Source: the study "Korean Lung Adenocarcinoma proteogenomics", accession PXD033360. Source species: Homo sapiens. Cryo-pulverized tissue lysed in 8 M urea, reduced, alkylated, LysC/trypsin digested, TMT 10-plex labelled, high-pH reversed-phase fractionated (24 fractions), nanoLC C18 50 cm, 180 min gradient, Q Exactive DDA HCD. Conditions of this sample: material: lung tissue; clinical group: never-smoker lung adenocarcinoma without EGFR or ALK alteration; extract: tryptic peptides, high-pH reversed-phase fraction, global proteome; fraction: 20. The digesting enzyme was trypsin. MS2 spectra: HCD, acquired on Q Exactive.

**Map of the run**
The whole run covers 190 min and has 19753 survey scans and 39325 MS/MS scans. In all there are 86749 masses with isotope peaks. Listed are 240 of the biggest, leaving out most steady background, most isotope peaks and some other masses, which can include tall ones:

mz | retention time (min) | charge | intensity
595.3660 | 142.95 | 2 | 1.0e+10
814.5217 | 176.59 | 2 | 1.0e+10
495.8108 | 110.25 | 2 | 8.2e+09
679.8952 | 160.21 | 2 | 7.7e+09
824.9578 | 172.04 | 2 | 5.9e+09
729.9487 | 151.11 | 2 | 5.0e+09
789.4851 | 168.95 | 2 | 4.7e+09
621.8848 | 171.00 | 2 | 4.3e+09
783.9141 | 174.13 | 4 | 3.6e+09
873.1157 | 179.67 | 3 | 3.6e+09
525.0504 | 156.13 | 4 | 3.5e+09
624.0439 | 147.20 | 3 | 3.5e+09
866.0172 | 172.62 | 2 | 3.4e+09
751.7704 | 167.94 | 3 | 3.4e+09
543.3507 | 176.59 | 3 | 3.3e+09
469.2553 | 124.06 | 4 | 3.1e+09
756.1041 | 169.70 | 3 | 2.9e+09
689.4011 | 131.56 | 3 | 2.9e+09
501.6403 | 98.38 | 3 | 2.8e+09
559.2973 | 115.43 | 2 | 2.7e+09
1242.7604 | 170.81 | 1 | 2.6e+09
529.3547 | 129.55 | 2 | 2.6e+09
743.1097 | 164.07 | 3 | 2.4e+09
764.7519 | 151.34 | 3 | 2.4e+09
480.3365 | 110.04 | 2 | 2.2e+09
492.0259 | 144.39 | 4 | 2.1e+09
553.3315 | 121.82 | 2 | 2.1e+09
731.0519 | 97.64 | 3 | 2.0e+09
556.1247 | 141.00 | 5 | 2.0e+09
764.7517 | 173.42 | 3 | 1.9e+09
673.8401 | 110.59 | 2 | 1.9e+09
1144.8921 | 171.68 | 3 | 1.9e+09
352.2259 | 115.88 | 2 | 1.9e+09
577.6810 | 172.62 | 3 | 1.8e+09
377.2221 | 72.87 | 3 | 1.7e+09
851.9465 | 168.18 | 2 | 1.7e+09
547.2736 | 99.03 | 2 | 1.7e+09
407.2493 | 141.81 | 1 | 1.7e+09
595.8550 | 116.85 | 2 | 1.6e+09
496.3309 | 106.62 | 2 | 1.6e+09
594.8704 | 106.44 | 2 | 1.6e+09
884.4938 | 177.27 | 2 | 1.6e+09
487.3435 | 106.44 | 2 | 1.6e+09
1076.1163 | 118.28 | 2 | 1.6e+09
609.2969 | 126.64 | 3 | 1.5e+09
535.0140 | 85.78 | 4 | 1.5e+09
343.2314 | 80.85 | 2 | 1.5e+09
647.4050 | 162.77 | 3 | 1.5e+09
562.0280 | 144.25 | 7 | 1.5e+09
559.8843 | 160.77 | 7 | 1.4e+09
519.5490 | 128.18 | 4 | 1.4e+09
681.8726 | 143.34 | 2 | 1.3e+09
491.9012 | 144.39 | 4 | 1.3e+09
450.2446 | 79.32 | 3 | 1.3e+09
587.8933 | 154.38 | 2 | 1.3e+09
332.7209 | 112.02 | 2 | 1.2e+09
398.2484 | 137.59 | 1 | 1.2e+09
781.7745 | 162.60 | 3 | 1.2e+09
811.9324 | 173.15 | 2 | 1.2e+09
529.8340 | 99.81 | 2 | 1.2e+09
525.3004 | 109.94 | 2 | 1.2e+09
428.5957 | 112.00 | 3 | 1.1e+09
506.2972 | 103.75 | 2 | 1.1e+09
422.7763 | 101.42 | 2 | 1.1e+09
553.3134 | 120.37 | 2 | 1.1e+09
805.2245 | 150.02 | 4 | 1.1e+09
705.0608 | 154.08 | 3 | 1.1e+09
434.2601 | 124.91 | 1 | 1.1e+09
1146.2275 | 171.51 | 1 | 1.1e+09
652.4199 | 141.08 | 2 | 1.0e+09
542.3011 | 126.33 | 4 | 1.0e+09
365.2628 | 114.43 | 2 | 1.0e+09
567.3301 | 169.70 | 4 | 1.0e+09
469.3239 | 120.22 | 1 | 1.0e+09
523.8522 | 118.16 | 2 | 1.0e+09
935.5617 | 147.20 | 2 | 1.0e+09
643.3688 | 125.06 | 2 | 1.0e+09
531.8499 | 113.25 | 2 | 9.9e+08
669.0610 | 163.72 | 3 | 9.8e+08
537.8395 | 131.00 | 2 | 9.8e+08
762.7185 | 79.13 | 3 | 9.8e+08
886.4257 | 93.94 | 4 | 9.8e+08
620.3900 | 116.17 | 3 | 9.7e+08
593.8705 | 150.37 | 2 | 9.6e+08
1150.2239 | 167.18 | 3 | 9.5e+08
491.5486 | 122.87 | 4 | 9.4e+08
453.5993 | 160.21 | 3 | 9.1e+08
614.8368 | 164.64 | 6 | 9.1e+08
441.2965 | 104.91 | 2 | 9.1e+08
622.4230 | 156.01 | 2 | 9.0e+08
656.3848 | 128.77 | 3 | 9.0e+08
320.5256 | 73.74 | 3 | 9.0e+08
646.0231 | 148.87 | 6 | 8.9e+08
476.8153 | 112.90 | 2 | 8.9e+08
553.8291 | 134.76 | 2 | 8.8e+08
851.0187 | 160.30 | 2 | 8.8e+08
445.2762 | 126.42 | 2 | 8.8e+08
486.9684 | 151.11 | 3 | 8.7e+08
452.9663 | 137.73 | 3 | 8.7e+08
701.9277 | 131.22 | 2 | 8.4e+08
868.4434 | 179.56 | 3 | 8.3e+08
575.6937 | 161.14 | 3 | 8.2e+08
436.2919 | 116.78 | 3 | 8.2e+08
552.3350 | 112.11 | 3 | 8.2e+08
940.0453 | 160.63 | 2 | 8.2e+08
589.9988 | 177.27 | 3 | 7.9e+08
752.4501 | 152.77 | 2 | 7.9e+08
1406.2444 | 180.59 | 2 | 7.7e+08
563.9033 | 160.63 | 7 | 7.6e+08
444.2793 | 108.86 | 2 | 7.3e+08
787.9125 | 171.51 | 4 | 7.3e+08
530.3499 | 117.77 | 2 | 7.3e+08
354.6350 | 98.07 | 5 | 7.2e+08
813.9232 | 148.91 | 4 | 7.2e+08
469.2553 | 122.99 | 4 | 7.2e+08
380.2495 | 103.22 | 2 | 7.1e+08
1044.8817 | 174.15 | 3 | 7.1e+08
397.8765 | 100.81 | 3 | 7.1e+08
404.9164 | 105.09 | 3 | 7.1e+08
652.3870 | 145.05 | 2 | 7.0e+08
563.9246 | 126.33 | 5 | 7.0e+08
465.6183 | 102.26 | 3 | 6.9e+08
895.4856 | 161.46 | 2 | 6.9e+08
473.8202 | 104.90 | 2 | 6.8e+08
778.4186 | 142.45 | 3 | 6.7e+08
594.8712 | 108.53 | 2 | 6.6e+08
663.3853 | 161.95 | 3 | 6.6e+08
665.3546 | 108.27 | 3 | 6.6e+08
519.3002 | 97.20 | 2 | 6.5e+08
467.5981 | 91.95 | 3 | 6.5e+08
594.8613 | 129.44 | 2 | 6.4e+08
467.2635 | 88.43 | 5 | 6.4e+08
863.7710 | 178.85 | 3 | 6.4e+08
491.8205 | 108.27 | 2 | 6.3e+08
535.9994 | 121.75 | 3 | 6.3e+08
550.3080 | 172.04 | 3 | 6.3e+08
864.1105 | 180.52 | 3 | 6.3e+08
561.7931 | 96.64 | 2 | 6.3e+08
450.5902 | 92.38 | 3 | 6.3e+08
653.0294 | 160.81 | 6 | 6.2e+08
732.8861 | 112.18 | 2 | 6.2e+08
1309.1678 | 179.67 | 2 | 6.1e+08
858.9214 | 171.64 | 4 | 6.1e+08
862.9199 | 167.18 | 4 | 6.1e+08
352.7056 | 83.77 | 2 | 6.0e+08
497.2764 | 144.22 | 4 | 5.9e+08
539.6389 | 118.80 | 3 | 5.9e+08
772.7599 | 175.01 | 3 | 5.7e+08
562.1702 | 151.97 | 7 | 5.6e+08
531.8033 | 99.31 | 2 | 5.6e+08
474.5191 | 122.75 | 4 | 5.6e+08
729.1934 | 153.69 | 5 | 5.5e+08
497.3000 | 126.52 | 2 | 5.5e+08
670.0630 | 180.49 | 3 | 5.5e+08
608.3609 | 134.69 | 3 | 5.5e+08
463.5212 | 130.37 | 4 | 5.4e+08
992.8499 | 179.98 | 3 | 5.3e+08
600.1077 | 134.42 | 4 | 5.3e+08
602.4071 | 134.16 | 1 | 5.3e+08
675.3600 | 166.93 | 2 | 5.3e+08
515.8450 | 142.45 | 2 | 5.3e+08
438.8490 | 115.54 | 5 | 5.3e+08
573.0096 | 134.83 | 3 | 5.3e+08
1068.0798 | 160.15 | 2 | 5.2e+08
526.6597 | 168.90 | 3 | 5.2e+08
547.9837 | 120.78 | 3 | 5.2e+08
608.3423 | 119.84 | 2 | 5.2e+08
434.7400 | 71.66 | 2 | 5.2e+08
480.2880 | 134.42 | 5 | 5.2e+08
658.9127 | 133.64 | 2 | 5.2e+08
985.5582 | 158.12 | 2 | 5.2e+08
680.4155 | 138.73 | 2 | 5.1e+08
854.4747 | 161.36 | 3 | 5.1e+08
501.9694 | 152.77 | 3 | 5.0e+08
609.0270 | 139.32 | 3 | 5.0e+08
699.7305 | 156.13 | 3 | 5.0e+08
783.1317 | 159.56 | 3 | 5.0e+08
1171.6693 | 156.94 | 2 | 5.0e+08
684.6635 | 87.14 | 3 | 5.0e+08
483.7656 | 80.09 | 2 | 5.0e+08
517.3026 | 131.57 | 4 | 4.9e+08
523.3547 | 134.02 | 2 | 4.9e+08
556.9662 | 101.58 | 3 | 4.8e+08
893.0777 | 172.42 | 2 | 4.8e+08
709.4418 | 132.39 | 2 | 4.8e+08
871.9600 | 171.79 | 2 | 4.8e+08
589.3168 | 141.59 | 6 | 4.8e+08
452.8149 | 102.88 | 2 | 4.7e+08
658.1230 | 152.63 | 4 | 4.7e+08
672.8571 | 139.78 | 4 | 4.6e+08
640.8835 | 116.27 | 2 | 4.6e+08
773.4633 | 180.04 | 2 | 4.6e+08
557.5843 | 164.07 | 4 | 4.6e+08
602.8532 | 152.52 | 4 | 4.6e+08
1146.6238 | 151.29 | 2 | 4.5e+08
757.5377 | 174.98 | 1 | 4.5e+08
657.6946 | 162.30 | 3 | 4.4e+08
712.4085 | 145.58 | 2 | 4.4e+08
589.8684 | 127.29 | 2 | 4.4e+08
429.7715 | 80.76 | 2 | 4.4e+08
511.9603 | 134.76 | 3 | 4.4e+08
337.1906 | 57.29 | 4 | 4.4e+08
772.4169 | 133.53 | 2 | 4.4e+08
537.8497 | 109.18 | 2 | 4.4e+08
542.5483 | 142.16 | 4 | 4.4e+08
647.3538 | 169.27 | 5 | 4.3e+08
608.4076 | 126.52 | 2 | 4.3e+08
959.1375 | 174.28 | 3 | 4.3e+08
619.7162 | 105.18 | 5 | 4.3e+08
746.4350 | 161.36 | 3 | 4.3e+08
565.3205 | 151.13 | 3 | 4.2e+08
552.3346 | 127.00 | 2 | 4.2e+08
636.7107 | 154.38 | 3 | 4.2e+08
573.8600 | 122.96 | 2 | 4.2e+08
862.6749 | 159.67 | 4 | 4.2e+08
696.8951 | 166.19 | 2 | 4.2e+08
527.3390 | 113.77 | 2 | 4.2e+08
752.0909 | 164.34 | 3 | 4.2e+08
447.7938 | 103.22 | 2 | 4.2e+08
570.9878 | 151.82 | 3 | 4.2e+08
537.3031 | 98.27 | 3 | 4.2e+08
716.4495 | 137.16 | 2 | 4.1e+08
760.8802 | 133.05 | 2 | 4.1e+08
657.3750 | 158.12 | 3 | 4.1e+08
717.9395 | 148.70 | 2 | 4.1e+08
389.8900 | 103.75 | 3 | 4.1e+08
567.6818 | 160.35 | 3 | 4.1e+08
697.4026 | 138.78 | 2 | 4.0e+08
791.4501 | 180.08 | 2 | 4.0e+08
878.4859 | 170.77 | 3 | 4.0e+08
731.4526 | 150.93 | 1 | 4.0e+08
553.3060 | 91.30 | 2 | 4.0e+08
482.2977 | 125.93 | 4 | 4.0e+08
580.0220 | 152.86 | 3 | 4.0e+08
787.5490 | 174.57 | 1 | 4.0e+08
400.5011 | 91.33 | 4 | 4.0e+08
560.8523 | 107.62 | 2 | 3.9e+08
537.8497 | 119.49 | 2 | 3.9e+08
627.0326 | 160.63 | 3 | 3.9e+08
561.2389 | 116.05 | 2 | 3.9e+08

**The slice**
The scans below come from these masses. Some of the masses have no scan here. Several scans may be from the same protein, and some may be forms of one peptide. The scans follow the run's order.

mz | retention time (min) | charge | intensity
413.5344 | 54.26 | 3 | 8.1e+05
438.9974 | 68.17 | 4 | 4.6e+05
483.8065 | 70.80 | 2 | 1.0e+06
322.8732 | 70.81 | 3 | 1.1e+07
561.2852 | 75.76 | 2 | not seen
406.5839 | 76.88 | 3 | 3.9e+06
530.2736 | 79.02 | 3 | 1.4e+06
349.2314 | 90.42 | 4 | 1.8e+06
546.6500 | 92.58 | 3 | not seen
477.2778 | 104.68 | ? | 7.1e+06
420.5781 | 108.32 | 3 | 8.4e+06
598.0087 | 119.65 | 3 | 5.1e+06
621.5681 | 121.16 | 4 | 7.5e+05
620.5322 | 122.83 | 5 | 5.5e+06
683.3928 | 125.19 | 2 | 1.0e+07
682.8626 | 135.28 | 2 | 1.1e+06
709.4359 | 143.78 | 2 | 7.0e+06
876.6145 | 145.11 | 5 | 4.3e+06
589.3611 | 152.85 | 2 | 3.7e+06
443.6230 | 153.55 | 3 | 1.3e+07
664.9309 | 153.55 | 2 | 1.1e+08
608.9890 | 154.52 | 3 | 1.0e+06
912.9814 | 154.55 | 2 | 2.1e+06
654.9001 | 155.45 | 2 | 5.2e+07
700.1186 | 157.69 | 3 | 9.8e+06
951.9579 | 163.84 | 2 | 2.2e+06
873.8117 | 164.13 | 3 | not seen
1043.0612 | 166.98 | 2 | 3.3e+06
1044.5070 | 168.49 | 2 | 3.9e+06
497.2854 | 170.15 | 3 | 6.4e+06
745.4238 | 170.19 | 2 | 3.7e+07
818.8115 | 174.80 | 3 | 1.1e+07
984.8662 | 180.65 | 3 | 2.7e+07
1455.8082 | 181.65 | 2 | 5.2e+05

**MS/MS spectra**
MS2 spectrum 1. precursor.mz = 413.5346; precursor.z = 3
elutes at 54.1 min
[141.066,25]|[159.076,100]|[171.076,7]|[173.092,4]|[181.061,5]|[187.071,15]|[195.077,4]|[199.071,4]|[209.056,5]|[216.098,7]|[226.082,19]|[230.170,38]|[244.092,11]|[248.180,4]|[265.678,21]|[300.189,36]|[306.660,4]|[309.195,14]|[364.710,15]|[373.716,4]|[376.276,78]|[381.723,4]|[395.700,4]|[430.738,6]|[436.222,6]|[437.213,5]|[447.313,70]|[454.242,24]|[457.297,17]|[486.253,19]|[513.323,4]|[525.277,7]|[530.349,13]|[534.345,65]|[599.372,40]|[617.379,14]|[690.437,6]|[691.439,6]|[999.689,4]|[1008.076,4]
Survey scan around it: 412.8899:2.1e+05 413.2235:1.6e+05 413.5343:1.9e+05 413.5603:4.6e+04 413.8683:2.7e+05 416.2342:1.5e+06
Sequence: no reliable match

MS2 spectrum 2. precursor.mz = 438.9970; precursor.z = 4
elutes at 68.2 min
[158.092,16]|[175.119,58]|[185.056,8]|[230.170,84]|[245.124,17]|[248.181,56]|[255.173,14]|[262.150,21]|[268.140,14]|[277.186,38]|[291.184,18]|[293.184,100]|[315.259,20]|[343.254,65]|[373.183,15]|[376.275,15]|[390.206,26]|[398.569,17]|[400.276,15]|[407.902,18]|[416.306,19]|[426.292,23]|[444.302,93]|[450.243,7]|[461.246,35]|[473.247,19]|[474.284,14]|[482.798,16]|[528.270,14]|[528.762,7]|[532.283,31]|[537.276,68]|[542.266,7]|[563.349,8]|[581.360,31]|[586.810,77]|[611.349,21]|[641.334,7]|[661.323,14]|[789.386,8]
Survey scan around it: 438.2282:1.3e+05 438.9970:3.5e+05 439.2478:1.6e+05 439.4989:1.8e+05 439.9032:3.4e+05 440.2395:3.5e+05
Sequence: [+229.1629]-LTHVQRQEAAQSR (high)
Peak assignments:
y(1)-NH3	158.092
y(1)	175.119
tag ion	230.170
y(2)-NH3	245.124
y(2)	262.150
b(3)²⁺	291.184
a(1)	315.259
b(1)	343.254
y(3)-NH3	373.183
y(3)	390.206
b(8)³⁺	407.902
a(2)	416.306
b(2)-H2O	426.292
b(2)	444.302
y(4)	461.246
y(8)²⁺	473.247
b(6)-NH3²⁺	474.284
b(6)²⁺	482.798
y(9)-H2O²⁺	528.270
y(9)-NH3²⁺	528.762
y(5)	532.283
y(9)²⁺	537.276
int. QRQE	542.266
b(3)-H2O	563.349
b(3)	581.360
y(10)²⁺	586.810
b(8)²⁺	611.349
y(6)	661.323
y(7)	789.386

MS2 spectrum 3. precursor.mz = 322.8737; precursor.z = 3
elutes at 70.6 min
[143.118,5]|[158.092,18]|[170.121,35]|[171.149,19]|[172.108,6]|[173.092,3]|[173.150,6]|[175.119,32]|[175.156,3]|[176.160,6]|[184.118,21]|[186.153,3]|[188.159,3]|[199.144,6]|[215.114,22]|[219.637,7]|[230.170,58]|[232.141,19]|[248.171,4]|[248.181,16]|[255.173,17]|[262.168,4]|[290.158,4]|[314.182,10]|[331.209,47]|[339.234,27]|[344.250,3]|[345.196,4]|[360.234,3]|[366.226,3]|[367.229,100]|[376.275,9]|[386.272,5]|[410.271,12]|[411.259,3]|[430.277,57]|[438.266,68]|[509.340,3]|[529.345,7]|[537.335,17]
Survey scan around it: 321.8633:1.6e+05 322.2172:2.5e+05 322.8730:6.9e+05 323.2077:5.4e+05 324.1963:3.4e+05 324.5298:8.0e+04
Sequence: [+229.1629]-HAVVVGR (high)
Peak assignments:
y(1)-NH3	158.092
int. VV-CO	171.149
y(1)	175.119
b(1)²⁺	184.118
int. VV	199.144
y(2)-NH3	215.114
b(2)²⁺	219.637
tag ion	230.170
y(2)	232.141
y(3)-NH3	314.182
y(3)	331.209
a(1)	339.234
b(1)	367.229
a(2)	410.271
y(4)	430.277
b(2)	438.266
a(3)	509.340
y(5)	529.345
b(3)	537.335

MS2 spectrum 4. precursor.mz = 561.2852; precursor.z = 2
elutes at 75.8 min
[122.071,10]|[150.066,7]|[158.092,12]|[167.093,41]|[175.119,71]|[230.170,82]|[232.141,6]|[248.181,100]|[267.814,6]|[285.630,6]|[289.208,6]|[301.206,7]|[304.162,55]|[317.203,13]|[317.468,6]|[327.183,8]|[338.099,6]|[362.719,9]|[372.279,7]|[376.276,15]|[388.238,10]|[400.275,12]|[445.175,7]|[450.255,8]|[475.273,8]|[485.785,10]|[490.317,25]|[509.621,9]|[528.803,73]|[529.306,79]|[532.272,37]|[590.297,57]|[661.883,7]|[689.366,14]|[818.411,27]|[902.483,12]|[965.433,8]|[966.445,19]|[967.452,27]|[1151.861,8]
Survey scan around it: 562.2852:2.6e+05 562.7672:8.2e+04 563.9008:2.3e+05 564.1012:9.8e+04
Sequence: [+229.1629]-SASDVEER (high)
Peak assignments:
y(1)-NH3	158.092
y(1)	175.119
tag ion	230.170
a(1)	289.208
y(2)	304.162
b(1)	317.203
b(2)	388.238
b(3)	475.273
y(4)	532.272
b(4)	590.297
b(5)	689.366
b(6)	818.411

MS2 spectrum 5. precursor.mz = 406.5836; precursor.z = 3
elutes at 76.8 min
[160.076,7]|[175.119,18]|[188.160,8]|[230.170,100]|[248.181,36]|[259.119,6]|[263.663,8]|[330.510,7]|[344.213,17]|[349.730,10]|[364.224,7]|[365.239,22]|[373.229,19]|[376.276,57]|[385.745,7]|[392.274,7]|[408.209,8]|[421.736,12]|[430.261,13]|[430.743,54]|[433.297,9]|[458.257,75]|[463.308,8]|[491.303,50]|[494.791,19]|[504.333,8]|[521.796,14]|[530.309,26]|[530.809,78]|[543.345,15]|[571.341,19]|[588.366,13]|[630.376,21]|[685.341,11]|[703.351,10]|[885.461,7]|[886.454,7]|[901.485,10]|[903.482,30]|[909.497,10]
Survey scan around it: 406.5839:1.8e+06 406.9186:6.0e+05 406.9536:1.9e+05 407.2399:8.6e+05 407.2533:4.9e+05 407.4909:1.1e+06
Sequence: [+229.1629]-GGNLRDK[+229.1629] (high)
Peak assignments:
tag ion	230.170
b(2)	344.213
b(5)²⁺	364.224
y(1)	376.276
b(6)²⁺	421.736
a(3)	430.261
b(3)	458.257
y(2)	491.303
a(4)	543.345
b(4)	571.341
y(3)-NH3	630.376

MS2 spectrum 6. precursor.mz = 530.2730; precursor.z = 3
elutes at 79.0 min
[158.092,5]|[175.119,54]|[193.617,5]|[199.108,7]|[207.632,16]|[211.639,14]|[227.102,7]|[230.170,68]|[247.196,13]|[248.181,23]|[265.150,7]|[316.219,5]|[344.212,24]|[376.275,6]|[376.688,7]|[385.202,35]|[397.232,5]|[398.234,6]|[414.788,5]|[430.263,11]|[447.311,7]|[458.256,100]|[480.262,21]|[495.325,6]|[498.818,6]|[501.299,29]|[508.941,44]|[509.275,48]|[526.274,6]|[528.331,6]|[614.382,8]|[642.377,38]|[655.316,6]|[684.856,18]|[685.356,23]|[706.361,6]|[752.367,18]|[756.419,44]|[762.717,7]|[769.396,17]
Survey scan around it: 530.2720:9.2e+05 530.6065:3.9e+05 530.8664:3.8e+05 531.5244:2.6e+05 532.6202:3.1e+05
Sequence: [+229.1629]-NNALNPEEM[+15.9949]RR (fairly high)
Peak assignments:
y(1)-NH3	158.092
y(1)	175.119
tag ion	230.170
a(1)	316.219
b(1)	344.212
a(2)	430.263
b(2)	458.256
a(3)	501.299
precursor-CH4SO³⁺	508.941
precursor-CH4SO³⁺ isotope	509.275
a(4)	614.382
b(4)	642.377
b(5)	756.419
y(6)-CH4SO	769.396

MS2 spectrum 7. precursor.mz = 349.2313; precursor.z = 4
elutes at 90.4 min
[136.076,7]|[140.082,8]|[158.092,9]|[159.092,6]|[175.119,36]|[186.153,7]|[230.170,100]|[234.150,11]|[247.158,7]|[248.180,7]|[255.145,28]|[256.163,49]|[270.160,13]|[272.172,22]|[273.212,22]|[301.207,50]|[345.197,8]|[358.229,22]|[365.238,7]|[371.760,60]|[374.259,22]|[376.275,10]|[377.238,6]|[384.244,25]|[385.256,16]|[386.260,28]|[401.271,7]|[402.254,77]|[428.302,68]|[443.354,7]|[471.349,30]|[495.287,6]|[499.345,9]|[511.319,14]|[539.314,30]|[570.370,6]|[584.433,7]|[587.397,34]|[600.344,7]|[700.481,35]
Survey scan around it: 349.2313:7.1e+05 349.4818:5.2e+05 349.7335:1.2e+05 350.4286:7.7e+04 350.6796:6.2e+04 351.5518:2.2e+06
Sequence: [+229.1629]-ATHIK[+229.1629]LPR (high)
Peak assignments:
y(1)-NH3	158.092
y(1)	175.119
tag ion	230.170
y(2)-NH3	255.145
b(3)²⁺	270.160
y(2)	272.172
a(1)	273.212
b(1)	301.207
y(7)³⁺	365.238
y(4)²⁺	371.760
a(2)	374.259
b(2)-H2O	384.244
y(3)	385.256
b(2)	402.254
y(5)²⁺	428.302
int. IK[+229.1629]-CO	443.354
int. IK[+229.1629]	471.349
a(3)	511.319
b(3)	539.314
int. IK[+229.1629]L	584.433

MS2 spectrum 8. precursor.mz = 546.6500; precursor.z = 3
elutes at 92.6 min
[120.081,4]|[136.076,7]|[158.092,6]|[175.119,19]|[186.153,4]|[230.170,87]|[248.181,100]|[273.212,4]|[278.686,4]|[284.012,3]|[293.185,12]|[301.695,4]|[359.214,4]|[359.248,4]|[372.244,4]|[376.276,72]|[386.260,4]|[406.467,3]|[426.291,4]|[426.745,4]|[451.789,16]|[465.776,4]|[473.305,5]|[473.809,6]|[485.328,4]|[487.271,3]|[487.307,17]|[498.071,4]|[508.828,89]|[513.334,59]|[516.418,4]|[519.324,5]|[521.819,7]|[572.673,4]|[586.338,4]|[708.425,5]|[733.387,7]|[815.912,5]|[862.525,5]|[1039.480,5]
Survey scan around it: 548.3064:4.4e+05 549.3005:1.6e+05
Sequence: no confident match

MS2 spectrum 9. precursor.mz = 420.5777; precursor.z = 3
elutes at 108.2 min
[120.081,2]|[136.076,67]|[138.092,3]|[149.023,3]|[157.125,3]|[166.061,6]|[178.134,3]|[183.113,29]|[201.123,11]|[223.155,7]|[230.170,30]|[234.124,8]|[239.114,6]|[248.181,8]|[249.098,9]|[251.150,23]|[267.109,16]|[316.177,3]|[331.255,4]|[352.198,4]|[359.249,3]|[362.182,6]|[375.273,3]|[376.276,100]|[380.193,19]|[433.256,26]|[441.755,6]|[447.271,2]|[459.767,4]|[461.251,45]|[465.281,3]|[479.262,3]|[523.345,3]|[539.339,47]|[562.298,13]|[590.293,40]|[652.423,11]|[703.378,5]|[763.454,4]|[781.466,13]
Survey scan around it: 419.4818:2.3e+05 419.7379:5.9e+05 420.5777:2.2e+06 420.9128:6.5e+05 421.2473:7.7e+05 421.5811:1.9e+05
Sequence: EVLHELYK[+229.1629] (high)
Peak assignments:
imm(Y)	136.076
a(2)	201.123
int. LH-CO	223.155
tag ion	230.170
int. HE-CO	239.114
int. HE-H2O	249.098
int. LH	251.150
int. HE	267.109
y(1)-NH3	359.249
int. LHE-H2O	362.182
y(1)	376.276
int. LHE	380.193
y(5)²⁺	459.767
b(4)-H2O	461.251
b(4)	479.262
y(2)	539.339
b(5)-H2O	590.293
y(3)	652.423
b(6)-H2O	703.378
y(4)-H2O	763.454
y(4)	781.466

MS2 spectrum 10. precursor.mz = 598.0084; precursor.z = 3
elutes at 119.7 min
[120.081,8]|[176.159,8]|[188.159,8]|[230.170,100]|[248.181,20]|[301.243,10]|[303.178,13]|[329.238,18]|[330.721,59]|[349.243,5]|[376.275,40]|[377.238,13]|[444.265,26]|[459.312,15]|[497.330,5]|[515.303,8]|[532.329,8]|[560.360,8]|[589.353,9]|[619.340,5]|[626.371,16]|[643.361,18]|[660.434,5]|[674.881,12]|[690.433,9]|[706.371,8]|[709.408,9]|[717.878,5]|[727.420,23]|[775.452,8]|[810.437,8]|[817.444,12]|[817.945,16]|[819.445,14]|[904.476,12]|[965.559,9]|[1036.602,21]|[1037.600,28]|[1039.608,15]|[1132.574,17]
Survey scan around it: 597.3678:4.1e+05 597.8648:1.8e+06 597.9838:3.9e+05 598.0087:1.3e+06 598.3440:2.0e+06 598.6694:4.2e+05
Sequence: [+229.1629]-VDAQFGGIDQRK[+229.1629] (high)
Peak assignments:
imm(F)	120.081
tag ion	230.170
a(1)	301.243
b(1)	329.238
y(3)²⁺	330.721
y(1)	376.275
b(2)	444.265
b(3)	515.303
b(4)	643.361
y(3)	660.434
y(10)²⁺	674.881
b(7)	904.476
b(9)	1132.574

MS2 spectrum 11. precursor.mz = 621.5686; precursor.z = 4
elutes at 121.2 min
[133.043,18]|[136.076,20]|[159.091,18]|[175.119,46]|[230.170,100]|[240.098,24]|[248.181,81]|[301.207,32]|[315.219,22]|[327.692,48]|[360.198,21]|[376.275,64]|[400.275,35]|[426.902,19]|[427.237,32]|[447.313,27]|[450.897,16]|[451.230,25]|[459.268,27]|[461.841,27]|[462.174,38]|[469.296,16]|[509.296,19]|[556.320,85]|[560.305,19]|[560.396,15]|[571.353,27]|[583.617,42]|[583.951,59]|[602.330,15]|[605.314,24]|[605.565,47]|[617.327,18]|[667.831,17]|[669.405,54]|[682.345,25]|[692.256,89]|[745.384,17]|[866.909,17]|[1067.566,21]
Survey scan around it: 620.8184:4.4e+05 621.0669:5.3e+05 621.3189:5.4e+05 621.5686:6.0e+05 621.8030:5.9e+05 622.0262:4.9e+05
Sequence: [+229.1629]-AVC[+57.0215]GQP[+15.9949]GMPRDPWDLPVGQR as its M+2 isotope (medium); else [+229.1629]-AVC[+57.0215]GQPGM[+15.9949]PRDPWDLPVGQR as its M+2 isotope (very low)
These differ only in where the modification sits.
Peak assignments (best match):
imm(C(cam))	133.043
imm(W)	159.091
y(1)	175.119
tag ion	230.170
b(1)	301.207
y(3)	360.198
b(2)	400.275
y(4)	459.268
y(5)	556.320
b(3)	560.305
b(4)	617.327
y(6)	669.405
b(5)	745.384
y(9)	1067.566

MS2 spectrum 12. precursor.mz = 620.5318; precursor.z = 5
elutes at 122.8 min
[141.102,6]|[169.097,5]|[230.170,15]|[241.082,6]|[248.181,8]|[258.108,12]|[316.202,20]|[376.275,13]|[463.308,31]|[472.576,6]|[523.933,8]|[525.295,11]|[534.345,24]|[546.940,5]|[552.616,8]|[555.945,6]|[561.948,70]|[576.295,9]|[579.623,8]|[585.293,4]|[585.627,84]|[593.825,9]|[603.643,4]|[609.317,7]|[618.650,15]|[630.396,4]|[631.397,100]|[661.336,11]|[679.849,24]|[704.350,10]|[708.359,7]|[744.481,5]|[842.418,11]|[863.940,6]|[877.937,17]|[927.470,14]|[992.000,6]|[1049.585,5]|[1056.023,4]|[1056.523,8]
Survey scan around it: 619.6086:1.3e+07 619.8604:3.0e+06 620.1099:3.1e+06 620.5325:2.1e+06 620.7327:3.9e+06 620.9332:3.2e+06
Sequence: [+229.1629]-GRPAPGFHHGDGPGNAVQEIMIPASK[+229.1629] (high)
Peak assignments:
int. PA-CO	141.102
int. PA	169.097
tag ion	230.170
int. QE	258.108
y(4)²⁺	316.202
y(1)	376.275
y(2)	463.308
b(12)³⁺	472.576
b(14)³⁺	523.933
b(8)²⁺	525.295
y(3)	534.345
b(15)³⁺	561.948
b(16)³⁺	585.627
b(9)²⁺	593.825
b(17)³⁺	618.650
y(4)	631.397
b(18)³⁺	661.336
b(11)²⁺	679.849
b(19)³⁺	704.350
b(12)²⁺	708.359
y(5)	744.481
b(15)²⁺	842.418
b(16)²⁺	877.937
b(17)²⁺	927.470
b(8)	1049.585
b(19)²⁺	1056.023
b(19)²⁺ isotope	1056.523

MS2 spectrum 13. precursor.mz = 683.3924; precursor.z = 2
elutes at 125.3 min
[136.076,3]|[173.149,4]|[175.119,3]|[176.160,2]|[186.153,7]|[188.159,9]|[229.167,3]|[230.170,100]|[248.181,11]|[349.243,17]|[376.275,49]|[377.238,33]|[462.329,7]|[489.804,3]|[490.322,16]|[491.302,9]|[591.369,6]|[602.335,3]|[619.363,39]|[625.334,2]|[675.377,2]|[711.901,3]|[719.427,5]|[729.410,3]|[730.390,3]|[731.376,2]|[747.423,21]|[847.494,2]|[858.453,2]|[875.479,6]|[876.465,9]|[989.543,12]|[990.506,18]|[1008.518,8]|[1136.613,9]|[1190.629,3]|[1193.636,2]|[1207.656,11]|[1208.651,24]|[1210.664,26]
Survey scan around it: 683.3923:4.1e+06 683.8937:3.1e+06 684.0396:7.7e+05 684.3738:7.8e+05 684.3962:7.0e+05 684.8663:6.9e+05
Sequence: [+229.1629]-FIENQEK[+229.1629] (low)
Peak assignments:
tag ion	230.170
a(1)	349.243
y(1)	376.275
b(1)	377.238
a(2)	462.329
b(2)	490.322
a(3)	591.369
b(3)	619.363
y(4)-H2O	729.410
y(4)-NH3	730.390
y(4)	747.423
y(5)-H2O	858.453
y(5)	876.465
y(6)	989.543
b(6)	990.506

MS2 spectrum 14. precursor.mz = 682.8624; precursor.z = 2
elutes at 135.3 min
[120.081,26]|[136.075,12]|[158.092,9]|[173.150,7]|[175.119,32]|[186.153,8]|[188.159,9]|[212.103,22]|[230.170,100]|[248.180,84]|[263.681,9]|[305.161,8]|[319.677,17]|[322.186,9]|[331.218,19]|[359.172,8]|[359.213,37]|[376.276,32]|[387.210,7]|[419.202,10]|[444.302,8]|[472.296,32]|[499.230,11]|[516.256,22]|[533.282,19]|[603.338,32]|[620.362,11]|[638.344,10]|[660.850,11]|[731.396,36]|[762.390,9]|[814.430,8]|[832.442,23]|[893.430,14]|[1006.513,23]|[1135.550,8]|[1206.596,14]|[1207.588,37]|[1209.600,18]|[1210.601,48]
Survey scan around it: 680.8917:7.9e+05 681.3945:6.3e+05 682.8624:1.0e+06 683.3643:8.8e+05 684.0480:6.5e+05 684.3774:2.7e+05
Sequence: [+229.1629]-ELMQTPNFR (high)
Peak assignments:
imm(F)	120.081
y(1)-NH3	158.092
y(1)	175.119
int. PN	212.103
tag ion	230.170
y(2)-NH3	305.161
y(2)	322.186
a(1)	331.218
int. PNF	359.172
b(1)	359.213
y(3)-NH3	419.202
a(2)	444.302
b(2)	472.296
y(4)-NH3	516.256
y(4)	533.282
b(3)	603.338
b(4)	731.396
y(6)	762.390
b(5)-H2O	814.430
b(5)	832.442
y(7)	893.430
y(8)	1006.513

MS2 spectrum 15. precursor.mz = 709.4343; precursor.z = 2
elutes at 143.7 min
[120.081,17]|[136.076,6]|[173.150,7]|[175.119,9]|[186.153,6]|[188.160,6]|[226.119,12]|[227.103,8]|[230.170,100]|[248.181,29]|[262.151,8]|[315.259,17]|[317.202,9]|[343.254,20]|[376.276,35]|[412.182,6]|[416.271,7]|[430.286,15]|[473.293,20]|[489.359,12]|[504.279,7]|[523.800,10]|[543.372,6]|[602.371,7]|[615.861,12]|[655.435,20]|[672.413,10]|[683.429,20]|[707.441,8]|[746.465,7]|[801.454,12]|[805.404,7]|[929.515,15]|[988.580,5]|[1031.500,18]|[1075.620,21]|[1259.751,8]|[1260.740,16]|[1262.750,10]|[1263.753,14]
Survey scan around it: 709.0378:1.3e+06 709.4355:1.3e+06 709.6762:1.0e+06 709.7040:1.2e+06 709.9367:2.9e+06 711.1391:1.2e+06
Sequence: [+229.1629]-ISLEEQLK[+229.1629] (high)
Peak assignments:
tag ion	230.170
a(1)	315.259
b(1)	343.254
y(1)	376.276
b(2)	430.286
y(2)	489.359
b(3)	543.372
b(4)	672.413
y(4)	746.465
b(5)	801.454
b(6)	929.515
y(6)	988.580
y(7)	1075.620

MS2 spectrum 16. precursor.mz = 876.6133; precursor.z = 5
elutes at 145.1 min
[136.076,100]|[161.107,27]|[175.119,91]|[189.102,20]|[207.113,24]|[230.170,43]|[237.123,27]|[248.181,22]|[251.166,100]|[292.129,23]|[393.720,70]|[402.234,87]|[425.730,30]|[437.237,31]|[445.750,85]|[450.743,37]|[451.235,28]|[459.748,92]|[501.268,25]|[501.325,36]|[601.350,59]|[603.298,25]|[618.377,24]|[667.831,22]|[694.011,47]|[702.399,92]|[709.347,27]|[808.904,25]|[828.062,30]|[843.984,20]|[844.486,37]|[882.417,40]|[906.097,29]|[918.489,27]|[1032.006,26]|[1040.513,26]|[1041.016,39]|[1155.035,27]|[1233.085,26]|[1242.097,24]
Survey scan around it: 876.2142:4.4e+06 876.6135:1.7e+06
Sequence: [+229.1629]-LSGNM[+15.9949]FSTGSGNTYAYGVMDSGYRPNLSPEEAYDLGRR as its M+1 isotope (medium); else [+229.1629]-LSGNMFSTGSGNTYAYGVM[+15.9949]DSGYRPNLSPEEAYDLGRR as its M+1 isotope (very low)
These differ only in where the modification sits.
Peak assignments (best match):
imm(Y)	136.076
y(1)	175.119
tag ion	230.170
y(4)²⁺	251.166
int. AYG	292.129
y(7)²⁺	425.730
y(4)	501.325
b(4)	601.350
y(10)²⁺	603.298
y(18)³⁺	694.011
y(14)²⁺	808.904
y(22)³⁺	828.062
y(23)³⁺	882.417
y(24)³⁺	906.097
b(7)-CH4SO	918.489
y(18)-NH3²⁺	1032.006
y(18)²⁺	1040.513
y(18)²⁺ isotope	1041.016
y(20)-NH3²⁺	1155.035
y(22)-NH3²⁺	1233.085

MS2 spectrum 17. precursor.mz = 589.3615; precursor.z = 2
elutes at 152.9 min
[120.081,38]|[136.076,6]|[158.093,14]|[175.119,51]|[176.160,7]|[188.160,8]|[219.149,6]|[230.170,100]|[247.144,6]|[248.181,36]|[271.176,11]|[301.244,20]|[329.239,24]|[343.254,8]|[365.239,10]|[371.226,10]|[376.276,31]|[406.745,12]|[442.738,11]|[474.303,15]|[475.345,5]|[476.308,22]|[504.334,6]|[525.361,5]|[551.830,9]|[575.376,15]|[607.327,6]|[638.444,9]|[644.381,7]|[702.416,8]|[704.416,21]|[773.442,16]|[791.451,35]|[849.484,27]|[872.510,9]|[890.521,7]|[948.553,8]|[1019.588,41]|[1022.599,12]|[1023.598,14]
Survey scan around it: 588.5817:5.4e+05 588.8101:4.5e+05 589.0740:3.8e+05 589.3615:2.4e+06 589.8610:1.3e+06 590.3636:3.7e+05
Sequence: [+229.1629]-VFVESVLR (high)
Peak assignments:
imm(F)	120.081
y(1)-NH3	158.093
y(1)	175.119
int. FV-CO	219.149
tag ion	230.170
int. FV	247.144
y(2)-NH3	271.176
a(1)	301.244
b(1)	329.239
y(4)	474.303
b(2)	476.308
b(3)	575.376
y(6)	702.416
b(4)	704.416
b(5)-H2O	773.442
b(5)	791.451
y(7)	849.484
b(6)-H2O	872.510
b(6)	890.521

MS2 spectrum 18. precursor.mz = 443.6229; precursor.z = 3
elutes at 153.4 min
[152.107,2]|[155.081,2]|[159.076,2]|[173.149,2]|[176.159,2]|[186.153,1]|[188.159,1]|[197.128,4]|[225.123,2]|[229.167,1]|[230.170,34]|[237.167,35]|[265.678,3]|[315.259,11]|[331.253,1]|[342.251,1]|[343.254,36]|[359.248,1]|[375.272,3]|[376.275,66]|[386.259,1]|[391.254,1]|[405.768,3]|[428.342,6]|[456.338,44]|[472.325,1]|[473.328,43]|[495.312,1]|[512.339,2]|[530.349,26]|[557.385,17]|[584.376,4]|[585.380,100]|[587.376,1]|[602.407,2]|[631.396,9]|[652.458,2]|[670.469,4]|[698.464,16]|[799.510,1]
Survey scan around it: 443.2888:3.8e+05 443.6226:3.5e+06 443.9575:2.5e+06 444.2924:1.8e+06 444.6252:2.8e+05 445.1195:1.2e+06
Sequence: [+229.1629]-LLELTGPK[+229.1629] (high)
Peak assignments:
int. GP	155.081
int. TG	159.076
tag ion	230.170
y(2)²⁺	237.167
y(3)²⁺	265.678
a(1)	315.259
b(1)	343.254
y(1)-NH3	359.248
y(1)	376.275
a(2)	428.342
b(2)	456.338
y(2)	473.328
y(3)-H2O	512.339
y(3)	530.349
a(3)	557.385
b(3)	585.380
y(4)	631.396
a(4)	670.469
b(4)	698.464
b(5)	799.510

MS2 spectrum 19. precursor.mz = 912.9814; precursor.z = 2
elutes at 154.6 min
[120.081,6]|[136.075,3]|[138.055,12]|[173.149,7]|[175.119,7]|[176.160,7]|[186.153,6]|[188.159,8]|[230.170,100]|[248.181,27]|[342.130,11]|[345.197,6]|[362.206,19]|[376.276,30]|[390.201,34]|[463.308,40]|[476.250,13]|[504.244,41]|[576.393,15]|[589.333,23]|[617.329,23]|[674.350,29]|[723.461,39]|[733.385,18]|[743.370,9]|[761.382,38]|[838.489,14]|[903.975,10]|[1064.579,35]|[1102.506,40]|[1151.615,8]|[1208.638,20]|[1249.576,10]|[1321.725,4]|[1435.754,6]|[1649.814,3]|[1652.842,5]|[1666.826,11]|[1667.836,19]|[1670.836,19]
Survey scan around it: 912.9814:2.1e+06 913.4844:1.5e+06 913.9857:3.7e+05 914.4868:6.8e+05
Sequence: [+229.1629]-C[+57.0215]NLGSPEDFLSK[+229.1629] (high)
Peak assignments:
imm(F)	120.081
tag ion	230.170
int. PED	342.130
a(1)	362.206
y(1)	376.276
b(1)	390.201
y(2)	463.308
a(2)	476.250
b(2)	504.244
y(3)	576.393
a(3)	589.333
b(3)	617.329
b(4)	674.350
y(4)	723.461
a(5)	733.385
b(5)-H2O	743.370
b(5)	761.382
y(5)	838.489
precursor-H2O²⁺	903.975
y(7)	1064.579
b(8)	1102.506
y(8)	1151.615
y(9)	1208.638
b(9)	1249.576
y(10)	1321.725
y(11)	1435.754

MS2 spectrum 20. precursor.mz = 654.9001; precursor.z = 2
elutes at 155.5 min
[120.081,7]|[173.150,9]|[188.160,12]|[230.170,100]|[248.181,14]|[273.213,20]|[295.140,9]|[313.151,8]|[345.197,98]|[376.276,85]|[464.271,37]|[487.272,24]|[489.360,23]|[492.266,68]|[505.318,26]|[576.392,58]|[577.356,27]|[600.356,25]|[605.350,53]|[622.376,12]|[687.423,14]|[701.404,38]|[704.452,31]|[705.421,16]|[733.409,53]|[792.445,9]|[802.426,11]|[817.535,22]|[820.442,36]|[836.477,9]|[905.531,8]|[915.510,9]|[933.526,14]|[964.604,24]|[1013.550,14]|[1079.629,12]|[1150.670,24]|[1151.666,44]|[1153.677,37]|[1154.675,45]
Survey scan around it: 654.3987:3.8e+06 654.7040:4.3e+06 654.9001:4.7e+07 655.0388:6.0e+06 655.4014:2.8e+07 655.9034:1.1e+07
Sequence: [+229.1629]-DFLQSLK[+229.1629] (high)
Peak assignments:
imm(F)	120.081
tag ion	230.170
b(1)	345.197
y(1)	376.276
a(2)	464.271
y(2)	489.360
b(2)	492.266
y(3)	576.392
a(3)	577.356
b(3)	605.350
y(4)-NH3	687.423
y(4)	704.452
b(4)	733.409
a(5)	792.445
b(5)-H2O	802.426
y(5)	817.535
b(5)	820.442
a(6)	905.531
b(6)-H2O	915.510
b(6)	933.526
y(6)	964.604

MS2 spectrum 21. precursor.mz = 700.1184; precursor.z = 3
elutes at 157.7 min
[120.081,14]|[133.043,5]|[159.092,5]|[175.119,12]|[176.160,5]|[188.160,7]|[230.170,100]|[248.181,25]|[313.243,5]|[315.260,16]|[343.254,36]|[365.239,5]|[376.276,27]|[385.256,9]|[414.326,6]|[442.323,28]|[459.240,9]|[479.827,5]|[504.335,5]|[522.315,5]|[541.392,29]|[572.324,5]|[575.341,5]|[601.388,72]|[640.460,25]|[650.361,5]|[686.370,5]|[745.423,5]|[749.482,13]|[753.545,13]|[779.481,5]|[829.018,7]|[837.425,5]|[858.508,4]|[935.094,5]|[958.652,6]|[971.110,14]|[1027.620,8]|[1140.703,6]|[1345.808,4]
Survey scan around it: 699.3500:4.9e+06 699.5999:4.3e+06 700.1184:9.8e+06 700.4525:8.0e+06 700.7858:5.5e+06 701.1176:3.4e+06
Sequence: [+229.1629]-LVVVLC[+57.0215]NLK[+229.1629]PQK[+229.1629] (high)
Peak assignments:
imm(C(cam))	133.043
tag ion	230.170
a(1)	315.260
b(1)	343.254
y(1)	376.276
a(2)	414.326
b(2)	442.323
y(4)²⁺	479.827
y(2)	504.335
b(3)	541.392
y(3)	601.388
b(4)	640.460
int. C[+57.0215]NLK[+229.1629]	745.423
b(9)²⁺	749.482
b(5)	753.545
y(9)²⁺	779.481
y(10)²⁺	829.018
y(4)	958.652
b(7)	1027.620
b(8)	1140.703
y(7)	1345.808
Probable second peptide in the scan: [+229.1629]-DNINC[+57.0215]LFQHC[+57.0215]IQALGEEHPIR (4+, m/z 699.10): y(1) 175.119, y(3) 385.256, b(2) 459.240, y(4) 522.315, b(3) 572.324, b(4) 686.370, y(7) 837.425

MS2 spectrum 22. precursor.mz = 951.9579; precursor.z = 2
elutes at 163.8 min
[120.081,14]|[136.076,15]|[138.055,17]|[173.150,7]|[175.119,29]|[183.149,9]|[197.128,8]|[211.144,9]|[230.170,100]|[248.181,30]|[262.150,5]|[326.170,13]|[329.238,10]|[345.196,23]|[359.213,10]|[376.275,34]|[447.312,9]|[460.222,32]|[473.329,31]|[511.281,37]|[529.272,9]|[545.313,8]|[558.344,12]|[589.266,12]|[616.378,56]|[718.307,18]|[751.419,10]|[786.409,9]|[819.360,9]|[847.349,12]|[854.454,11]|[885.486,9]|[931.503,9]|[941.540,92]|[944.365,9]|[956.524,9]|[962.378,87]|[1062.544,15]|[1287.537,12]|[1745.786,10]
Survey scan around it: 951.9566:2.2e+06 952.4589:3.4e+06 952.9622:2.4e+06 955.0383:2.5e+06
Sequence: [+229.1629]-DDEEEDPLDQLISR (high)
Peak assignments:
y(1)	175.119
int. PL-CO	183.149
int. PL	211.144
tag ion	230.170
y(2)	262.150
int. DPL	326.170
b(1)	345.196
b(2)	460.222
b(3)	589.266
y(5)	616.378
b(4)	718.307
a(5)	819.360
b(5)	847.349
y(8)	941.540
b(6)-H2O	944.365
b(6)	962.378
b(9)	1287.537

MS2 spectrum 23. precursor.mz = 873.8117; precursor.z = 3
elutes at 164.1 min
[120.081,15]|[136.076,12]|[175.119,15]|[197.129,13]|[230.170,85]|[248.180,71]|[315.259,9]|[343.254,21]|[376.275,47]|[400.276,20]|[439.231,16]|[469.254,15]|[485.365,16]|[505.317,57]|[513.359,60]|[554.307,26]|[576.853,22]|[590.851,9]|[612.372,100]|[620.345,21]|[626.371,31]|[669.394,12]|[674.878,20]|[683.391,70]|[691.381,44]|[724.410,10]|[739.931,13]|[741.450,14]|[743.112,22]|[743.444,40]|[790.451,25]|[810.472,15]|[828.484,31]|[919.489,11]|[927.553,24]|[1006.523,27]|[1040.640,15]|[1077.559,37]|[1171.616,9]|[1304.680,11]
Sequence: [+229.1629]-LGIPMSVLM[+15.9949]GANIASEVADEK[+229.1629] (high)
Peak assignments:
tag ion	230.170
a(1)	315.259
b(1)	343.254
y(1)	376.275
b(2)	400.276
a(3)	485.365
y(2)	505.317
b(3)	513.359
y(3)	620.345
y(4)	691.381
b(5)	741.450
y(5)	790.451
b(6)-H2O	810.472
b(6)	828.484
y(6)	919.489
b(7)	927.553
y(7)	1006.523
b(8)	1040.640
y(8)	1077.559
y(10)	1304.680

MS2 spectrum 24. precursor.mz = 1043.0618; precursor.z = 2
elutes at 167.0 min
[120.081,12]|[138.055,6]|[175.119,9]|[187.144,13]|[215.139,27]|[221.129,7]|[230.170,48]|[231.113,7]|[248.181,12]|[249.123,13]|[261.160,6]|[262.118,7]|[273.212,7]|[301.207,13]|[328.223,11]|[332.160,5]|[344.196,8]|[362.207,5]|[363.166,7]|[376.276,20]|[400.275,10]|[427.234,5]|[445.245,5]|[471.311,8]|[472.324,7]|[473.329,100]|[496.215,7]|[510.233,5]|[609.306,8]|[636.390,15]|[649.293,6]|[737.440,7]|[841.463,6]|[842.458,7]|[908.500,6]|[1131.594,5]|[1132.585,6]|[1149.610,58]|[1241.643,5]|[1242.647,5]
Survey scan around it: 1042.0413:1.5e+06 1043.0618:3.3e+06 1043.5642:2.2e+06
Sequence: TLLFTFNVPGSGNTYPK[+229.1629] (high)
Peak assignments:
imm(F)	120.081
a(2)	187.144
b(2)	215.139
int. FT-CO	221.129
tag ion	230.170
int. FT-H2O	231.113
int. FT	249.123
int. LF	261.160
int. FN	262.118
b(3)	328.223
int. LFT-H2O	344.196
int. LFT	362.207
int. TFN	363.166
y(1)	376.276
y(2)	473.329
int. FTFN	510.233
y(3)	636.390
y(4)	737.440
y(6)	908.500
y(9)-H2O	1131.594
y(9)-NH3	1132.585
y(9)	1149.610

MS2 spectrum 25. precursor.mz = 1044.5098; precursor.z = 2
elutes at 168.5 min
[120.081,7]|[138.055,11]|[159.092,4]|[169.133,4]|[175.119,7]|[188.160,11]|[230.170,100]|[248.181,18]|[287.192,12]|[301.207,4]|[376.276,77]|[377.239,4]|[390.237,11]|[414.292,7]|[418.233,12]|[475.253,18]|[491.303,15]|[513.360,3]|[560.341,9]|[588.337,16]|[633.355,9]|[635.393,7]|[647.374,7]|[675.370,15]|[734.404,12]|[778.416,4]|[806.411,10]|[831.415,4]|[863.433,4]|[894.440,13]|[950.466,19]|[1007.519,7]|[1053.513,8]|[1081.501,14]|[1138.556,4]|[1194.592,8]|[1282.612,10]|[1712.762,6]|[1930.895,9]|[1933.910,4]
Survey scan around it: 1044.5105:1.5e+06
Sequence: [+229.1629]-GMGLSMGSMIC[+57.0215]GWDK[+229.1629] (high)
Peak assignments:
imm(W)	159.092
tag ion	230.170
b(1)	287.192
y(1)	376.276
a(2)	390.237
b(2)	418.233
b(3)	475.253
y(2)	491.303
a(4)	560.341
b(4)	588.337
a(5)	647.374
b(5)	675.370
y(4)	734.404
a(6)	778.416
b(6)	806.411
b(7)	863.433
y(5)	894.440
b(8)	950.466
y(6)	1007.519
a(9)	1053.513
b(9)	1081.501
y(7)	1138.556
b(10)	1194.592
y(9)	1282.612
b(14)	1712.762

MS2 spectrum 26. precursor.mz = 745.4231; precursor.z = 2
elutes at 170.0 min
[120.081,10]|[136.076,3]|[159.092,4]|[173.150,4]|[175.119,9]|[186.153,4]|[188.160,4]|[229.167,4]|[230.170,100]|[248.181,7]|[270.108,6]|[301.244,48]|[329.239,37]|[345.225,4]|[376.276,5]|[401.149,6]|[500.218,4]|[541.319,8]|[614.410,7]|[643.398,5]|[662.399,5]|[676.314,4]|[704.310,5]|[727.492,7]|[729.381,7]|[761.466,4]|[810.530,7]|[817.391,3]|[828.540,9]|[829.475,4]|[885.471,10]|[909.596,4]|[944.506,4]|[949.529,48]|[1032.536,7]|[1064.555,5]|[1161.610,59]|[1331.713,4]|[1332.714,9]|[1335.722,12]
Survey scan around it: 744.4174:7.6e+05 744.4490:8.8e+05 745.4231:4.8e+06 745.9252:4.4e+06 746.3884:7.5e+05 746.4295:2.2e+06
Sequence: [+229.1629]-VPDGMVGFIIGR (high)
Peak assignments:
imm(F)	120.081
y(1)	175.119
tag ion	230.170
int. PDG	270.108
a(1)	301.244
b(1)	329.239
y(3)	345.225
int. PDGM	401.149
int. PDGMV	500.218
b(3)	541.319
y(6)	662.399
b(5)	729.381
y(7)	761.466
b(7)	885.471
y(9)	949.529
b(8)	1032.536
y(10)	1064.555
y(11)	1161.610

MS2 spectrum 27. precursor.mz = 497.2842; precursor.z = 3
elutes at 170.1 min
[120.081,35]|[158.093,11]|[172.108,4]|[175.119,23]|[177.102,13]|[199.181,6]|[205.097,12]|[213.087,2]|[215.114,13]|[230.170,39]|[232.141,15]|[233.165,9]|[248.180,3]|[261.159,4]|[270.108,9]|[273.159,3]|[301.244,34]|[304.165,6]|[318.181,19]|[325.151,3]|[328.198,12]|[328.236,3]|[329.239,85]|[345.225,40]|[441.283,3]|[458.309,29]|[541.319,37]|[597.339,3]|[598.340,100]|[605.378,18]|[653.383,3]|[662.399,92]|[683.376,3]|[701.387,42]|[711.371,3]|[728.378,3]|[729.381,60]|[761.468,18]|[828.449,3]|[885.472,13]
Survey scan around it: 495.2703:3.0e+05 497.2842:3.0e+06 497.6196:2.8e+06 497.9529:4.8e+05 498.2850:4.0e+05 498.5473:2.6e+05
Same neutral mass as scan 26, at another charge and at about the same time. Shared peaks include scan 26's b(1), b(3), b(5), b(7), y(1), y(3), y(6) and y(7).
Sequence: [+229.1629]-VPDGMVGFIIGR (high)
Peak assignments:
imm(F)	120.081
y(1)-NH3	158.093
y(1)	175.119
int. GF-CO	177.102
int. GF	205.097
int. PD	213.087
y(2)-NH3	215.114
tag ion	230.170
y(2)	232.141
int. FI-CO	233.165
int. FI	261.159
int. PDG	270.108
a(1)	301.244
int. VGF	304.165
int. GFI	318.181
y(3)-NH3	328.198
b(1)	329.239
y(3)	345.225
y(4)-NH3	441.283
y(4)	458.309
b(3)	541.319
b(4)	598.340
y(5)	605.378
y(6)	662.399
a(5)	701.387
b(5)-H2O	711.371
b(5)	729.381
y(7)	761.468
b(6)	828.449
b(7)	885.472

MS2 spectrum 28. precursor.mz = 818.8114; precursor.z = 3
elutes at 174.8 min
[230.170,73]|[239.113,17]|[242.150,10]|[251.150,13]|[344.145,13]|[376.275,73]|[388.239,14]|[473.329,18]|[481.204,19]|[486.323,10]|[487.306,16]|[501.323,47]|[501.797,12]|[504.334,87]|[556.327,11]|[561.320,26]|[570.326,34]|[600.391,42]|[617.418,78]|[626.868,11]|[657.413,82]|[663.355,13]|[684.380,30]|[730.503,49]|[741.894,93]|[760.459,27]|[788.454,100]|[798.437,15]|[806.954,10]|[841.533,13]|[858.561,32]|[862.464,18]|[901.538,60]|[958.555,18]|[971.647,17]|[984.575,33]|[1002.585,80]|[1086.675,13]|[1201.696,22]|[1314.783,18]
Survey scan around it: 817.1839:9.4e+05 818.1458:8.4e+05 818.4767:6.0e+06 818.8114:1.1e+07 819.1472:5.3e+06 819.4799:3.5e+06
Sequence: [+229.1629]-TGLVGMLTHLDDLQLIQK[+229.1629] as its M+1 isotope (high)
Peak assignments:
tag ion	230.170
int. TH	239.113
int. LQ	242.150
int. HL	251.150
int. LDD	344.145
y(1)	376.275
b(2)	388.239
a(3)	473.329
int. HLDD	481.204
y(6)²⁺	486.323
y(2)-NH3	487.306
b(3)	501.323
y(2)	504.334
b(9)-H2O²⁺	561.320
b(9)²⁺	570.326
b(4)	600.391
y(3)	617.418
b(10)²⁺	626.868
b(5)	657.413
b(11)²⁺	684.380
y(4)	730.503
b(12)²⁺	741.894
a(6)	760.459
b(6)	788.454
b(13)²⁺	798.437
y(5)-NH3	841.533
y(5)	858.561
b(14)²⁺	862.464
b(7)	901.538
y(6)	971.647
b(8)-H2O	984.575
b(8)	1002.585
y(7)	1086.675
y(8)	1201.696
y(9)	1314.783

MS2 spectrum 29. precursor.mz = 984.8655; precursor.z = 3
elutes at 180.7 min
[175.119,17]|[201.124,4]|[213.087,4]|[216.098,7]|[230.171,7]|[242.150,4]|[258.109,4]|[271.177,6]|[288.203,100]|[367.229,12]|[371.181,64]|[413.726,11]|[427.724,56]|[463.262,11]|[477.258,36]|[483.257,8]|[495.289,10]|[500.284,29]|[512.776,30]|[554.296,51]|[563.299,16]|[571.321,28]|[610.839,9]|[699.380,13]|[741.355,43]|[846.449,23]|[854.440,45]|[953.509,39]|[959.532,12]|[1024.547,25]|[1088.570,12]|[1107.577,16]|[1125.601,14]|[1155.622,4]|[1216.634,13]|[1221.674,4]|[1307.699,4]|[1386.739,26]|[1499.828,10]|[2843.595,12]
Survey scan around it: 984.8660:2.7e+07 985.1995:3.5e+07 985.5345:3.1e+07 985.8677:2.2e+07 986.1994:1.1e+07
Sequence: [+229.1629]-HQMDLVATLSQLGLQELFQAPDLR (high)
Peak assignments:
y(1)	175.119
int. LS	201.124
int. PD	213.087
int. SQ	216.098
tag ion	230.171
int. QL	242.150
int. QE	258.109
y(2)-NH3	271.177
y(2)	288.203
b(1)	367.229
b(4)²⁺	371.181
b(5)²⁺	427.724
b(6)²⁺	477.258
y(4)-NH3	483.257
b(2)	495.289
y(4)	500.284
b(7)²⁺	512.776
y(5)-NH3	554.296
b(8)²⁺	563.299
y(5)	571.321
b(9)-H2O²⁺	610.839
y(6)	699.380
b(4)	741.355
y(7)	846.449
b(5)	854.440
b(6)	953.509
y(8)	959.532
b(7)	1024.547
y(9)	1088.570
b(8)-H2O	1107.577
b(8)	1125.601
y(21)-NH3²⁺	1155.622
y(10)	1216.634
b(10)-H2O	1307.699
y(12)	1386.739
y(13)	1499.828

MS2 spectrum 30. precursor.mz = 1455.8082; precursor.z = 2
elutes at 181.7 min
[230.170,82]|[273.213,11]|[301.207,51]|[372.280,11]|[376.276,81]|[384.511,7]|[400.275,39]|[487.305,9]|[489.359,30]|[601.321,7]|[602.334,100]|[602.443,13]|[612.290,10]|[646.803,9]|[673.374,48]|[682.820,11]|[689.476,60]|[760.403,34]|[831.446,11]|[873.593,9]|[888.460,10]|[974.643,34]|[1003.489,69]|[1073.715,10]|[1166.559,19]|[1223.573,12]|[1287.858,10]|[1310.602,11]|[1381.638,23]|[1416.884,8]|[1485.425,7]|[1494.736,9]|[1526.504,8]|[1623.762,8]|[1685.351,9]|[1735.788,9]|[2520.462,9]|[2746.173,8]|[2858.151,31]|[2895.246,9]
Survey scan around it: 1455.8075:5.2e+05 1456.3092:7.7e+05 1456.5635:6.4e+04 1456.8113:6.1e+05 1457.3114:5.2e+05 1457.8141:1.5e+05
Sequence: [+229.1629]-AVSDASAGDYGSAIETLVTAISLIK[+229.1629] (high)
Peak assignments:
tag ion	230.170
a(1)	273.213
b(1)	301.207
a(2)	372.280
y(1)	376.276
b(2)	400.275
b(3)	487.305
y(2)	489.359
b(4)	602.334
y(3)	602.443
b(5)	673.374
y(4)	689.476
b(6)	760.403
b(7)	831.446
y(6)	873.593
b(8)	888.460
y(7)	974.643
b(9)	1003.489
y(8)	1073.715
b(10)	1166.559
b(11)	1223.573
b(12)	1310.602
b(13)	1381.638
y(11)	1416.884
b(14)	1494.736
b(15)	1623.762

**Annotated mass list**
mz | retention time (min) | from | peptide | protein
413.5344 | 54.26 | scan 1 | unknown | -
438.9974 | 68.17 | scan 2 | [+229.1629]-LTHVQRQEAAQSR | CCDC47
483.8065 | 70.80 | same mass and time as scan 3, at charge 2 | [+229.1629]-HAVVVGR | MTHFD1
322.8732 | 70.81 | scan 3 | [+229.1629]-HAVVVGR | MTHFD1
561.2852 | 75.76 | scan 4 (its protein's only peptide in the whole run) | [+229.1629]-SASDVEER | SOS1 (rests on one peptide)
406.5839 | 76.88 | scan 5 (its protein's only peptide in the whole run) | [+229.1629]-GGNLRDK[+229.1629] | LRRC59 (rests on one peptide)
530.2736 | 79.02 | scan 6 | [+229.1629]-NNALNPEEM[+15.9949]RR | KPNA6
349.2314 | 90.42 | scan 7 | [+229.1629]-ATHIK[+229.1629]LPR | MTHFD1
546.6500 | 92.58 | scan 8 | unknown | -
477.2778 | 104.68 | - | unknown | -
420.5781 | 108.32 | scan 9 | EVLHELYK[+229.1629] | ATP6V1C1
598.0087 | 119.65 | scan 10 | [+229.1629]-VDAQFGGIDQRK[+229.1629] | YARS1
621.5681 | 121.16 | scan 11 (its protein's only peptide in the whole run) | [+229.1629]-AVC[+57.0215]GQP[+15.9949]GMPRDPWDLPVGQR as its M+2 isotope (site uncertain) | CHST14 (rests on one peptide)
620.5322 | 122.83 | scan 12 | [+229.1629]-GRPAPGFHHGDGPGNAVQEIMIPASK[+229.1629] | FUBP1
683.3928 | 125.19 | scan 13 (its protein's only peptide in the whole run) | [+229.1629]-FIENQEK[+229.1629] (only a guess) | BRD10, if the peptide is right (rests on one peptide)
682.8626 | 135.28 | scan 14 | [+229.1629]-ELMQTPNFR | GPD1
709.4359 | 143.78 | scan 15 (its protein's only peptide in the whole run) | [+229.1629]-ISLEEQLK[+229.1629] | RABEP1 (rests on one peptide)
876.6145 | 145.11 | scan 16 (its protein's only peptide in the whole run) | [+229.1629]-LSGNM[+15.9949]FSTGSGNTYAYGVMDSGYRPNLSPEEAYDLGRR as its M+1 isotope (site uncertain) | PSMB8 (rests on one peptide)
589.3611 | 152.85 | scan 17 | [+229.1629]-VFVESVLR | ATP6V1C1 (or a close relative)
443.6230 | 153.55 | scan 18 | [+229.1629]-LLELTGPK[+229.1629] | A1BG
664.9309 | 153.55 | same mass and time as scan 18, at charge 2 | [+229.1629]-LLELTGPK[+229.1629] | A1BG
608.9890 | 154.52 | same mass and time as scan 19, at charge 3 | [+229.1629]-C[+57.0215]NLGSPEDFLSK[+229.1629] | DHX29
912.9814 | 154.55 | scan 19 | [+229.1629]-C[+57.0215]NLGSPEDFLSK[+229.1629] | DHX29
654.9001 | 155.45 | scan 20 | [+229.1629]-DFLQSLK[+229.1629] | SERPINF2
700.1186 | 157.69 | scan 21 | [+229.1629]-LVVVLC[+57.0215]NLK[+229.1629]PQK[+229.1629] | YARS1
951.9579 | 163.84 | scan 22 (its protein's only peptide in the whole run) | [+229.1629]-DDEEEDPLDQLISR | COA4 (rests on one peptide)
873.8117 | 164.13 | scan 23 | [+229.1629]-LGIPMSVLM[+15.9949]GANIASEVADEK[+229.1629] | GPD1
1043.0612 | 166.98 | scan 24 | TLLFTFNVPGSGNTYPK[+229.1629] | CCDC47
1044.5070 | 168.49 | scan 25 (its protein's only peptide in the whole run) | [+229.1629]-GMGLSMGSMIC[+57.0215]GWDK[+229.1629] | PSMB8 (rests on one peptide)
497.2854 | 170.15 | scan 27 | [+229.1629]-VPDGMVGFIIGR | FUBP1
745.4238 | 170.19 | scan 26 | [+229.1629]-VPDGMVGFIIGR | FUBP1
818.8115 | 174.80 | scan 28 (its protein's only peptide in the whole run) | [+229.1629]-TGLVGMLTHLDDLQLIQK[+229.1629] as its M+1 isotope | BSPRY (rests on one peptide)
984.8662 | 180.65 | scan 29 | [+229.1629]-HQMDLVATLSQLGLQELFQAPDLR | SERPINF2
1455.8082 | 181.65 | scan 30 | [+229.1629]-AVSDASAGDYGSAIETLVTAISLIK[+229.1629] | CPSF6

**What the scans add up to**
- Scans 2 and 24: 2 peptides of PAT complex subunit CCDC47 (CCDC47, Q96A33). These scans cover residues 358-374 and 420-432 of its 483 residues.
- Scans 3 and 7: 2 peptides of C-1-tetrahydrofolate synthase, cytoplasmic (MTHFD1, P11586). These scans cover residues 67-74 and 167-173 of its 935 residues.
- Scans 9 and 17: 2 peptides of V-type proton ATPase subunit C 1 (ATP6V1C1, P21283). These scans cover residues 302-309 and 333-340 of its 382 residues. 1 of the peptides could also come from a close relative.
- Scans 10 and 21: 2 peptides of Tyrosine--tRNA ligase, cytoplasmic (YARS1, P54577). These scans cover residues 179-190 and 419-430 of its 528 residues.
- Scans 12, 26 and 27: 2 peptides of Far upstream element-binding protein 1 (FUBP1, Q96AE4). These scans cover residues 107-118 and 171-196 of its 644 residues.
- Scans 14 and 23: 2 peptides of Glycerol-3-phosphate dehydrogenase [NAD(+)], cytoplasmic (GPD1, P21695). These scans cover residues 140-160 and 179-187 of its 349 residues.
- Scans 16 and 25: 2 peptides of Proteasome subunit beta type-8 (PSMB8, P28062). These scans cover residues 164-178 and 193-230 of its 276 residues.
- Scans 20 and 29: 2 peptides of Alpha-2-antiplasmin (SERPINF2, P08697). These scans cover residues 343-366 and 455-461 of its 491 residues.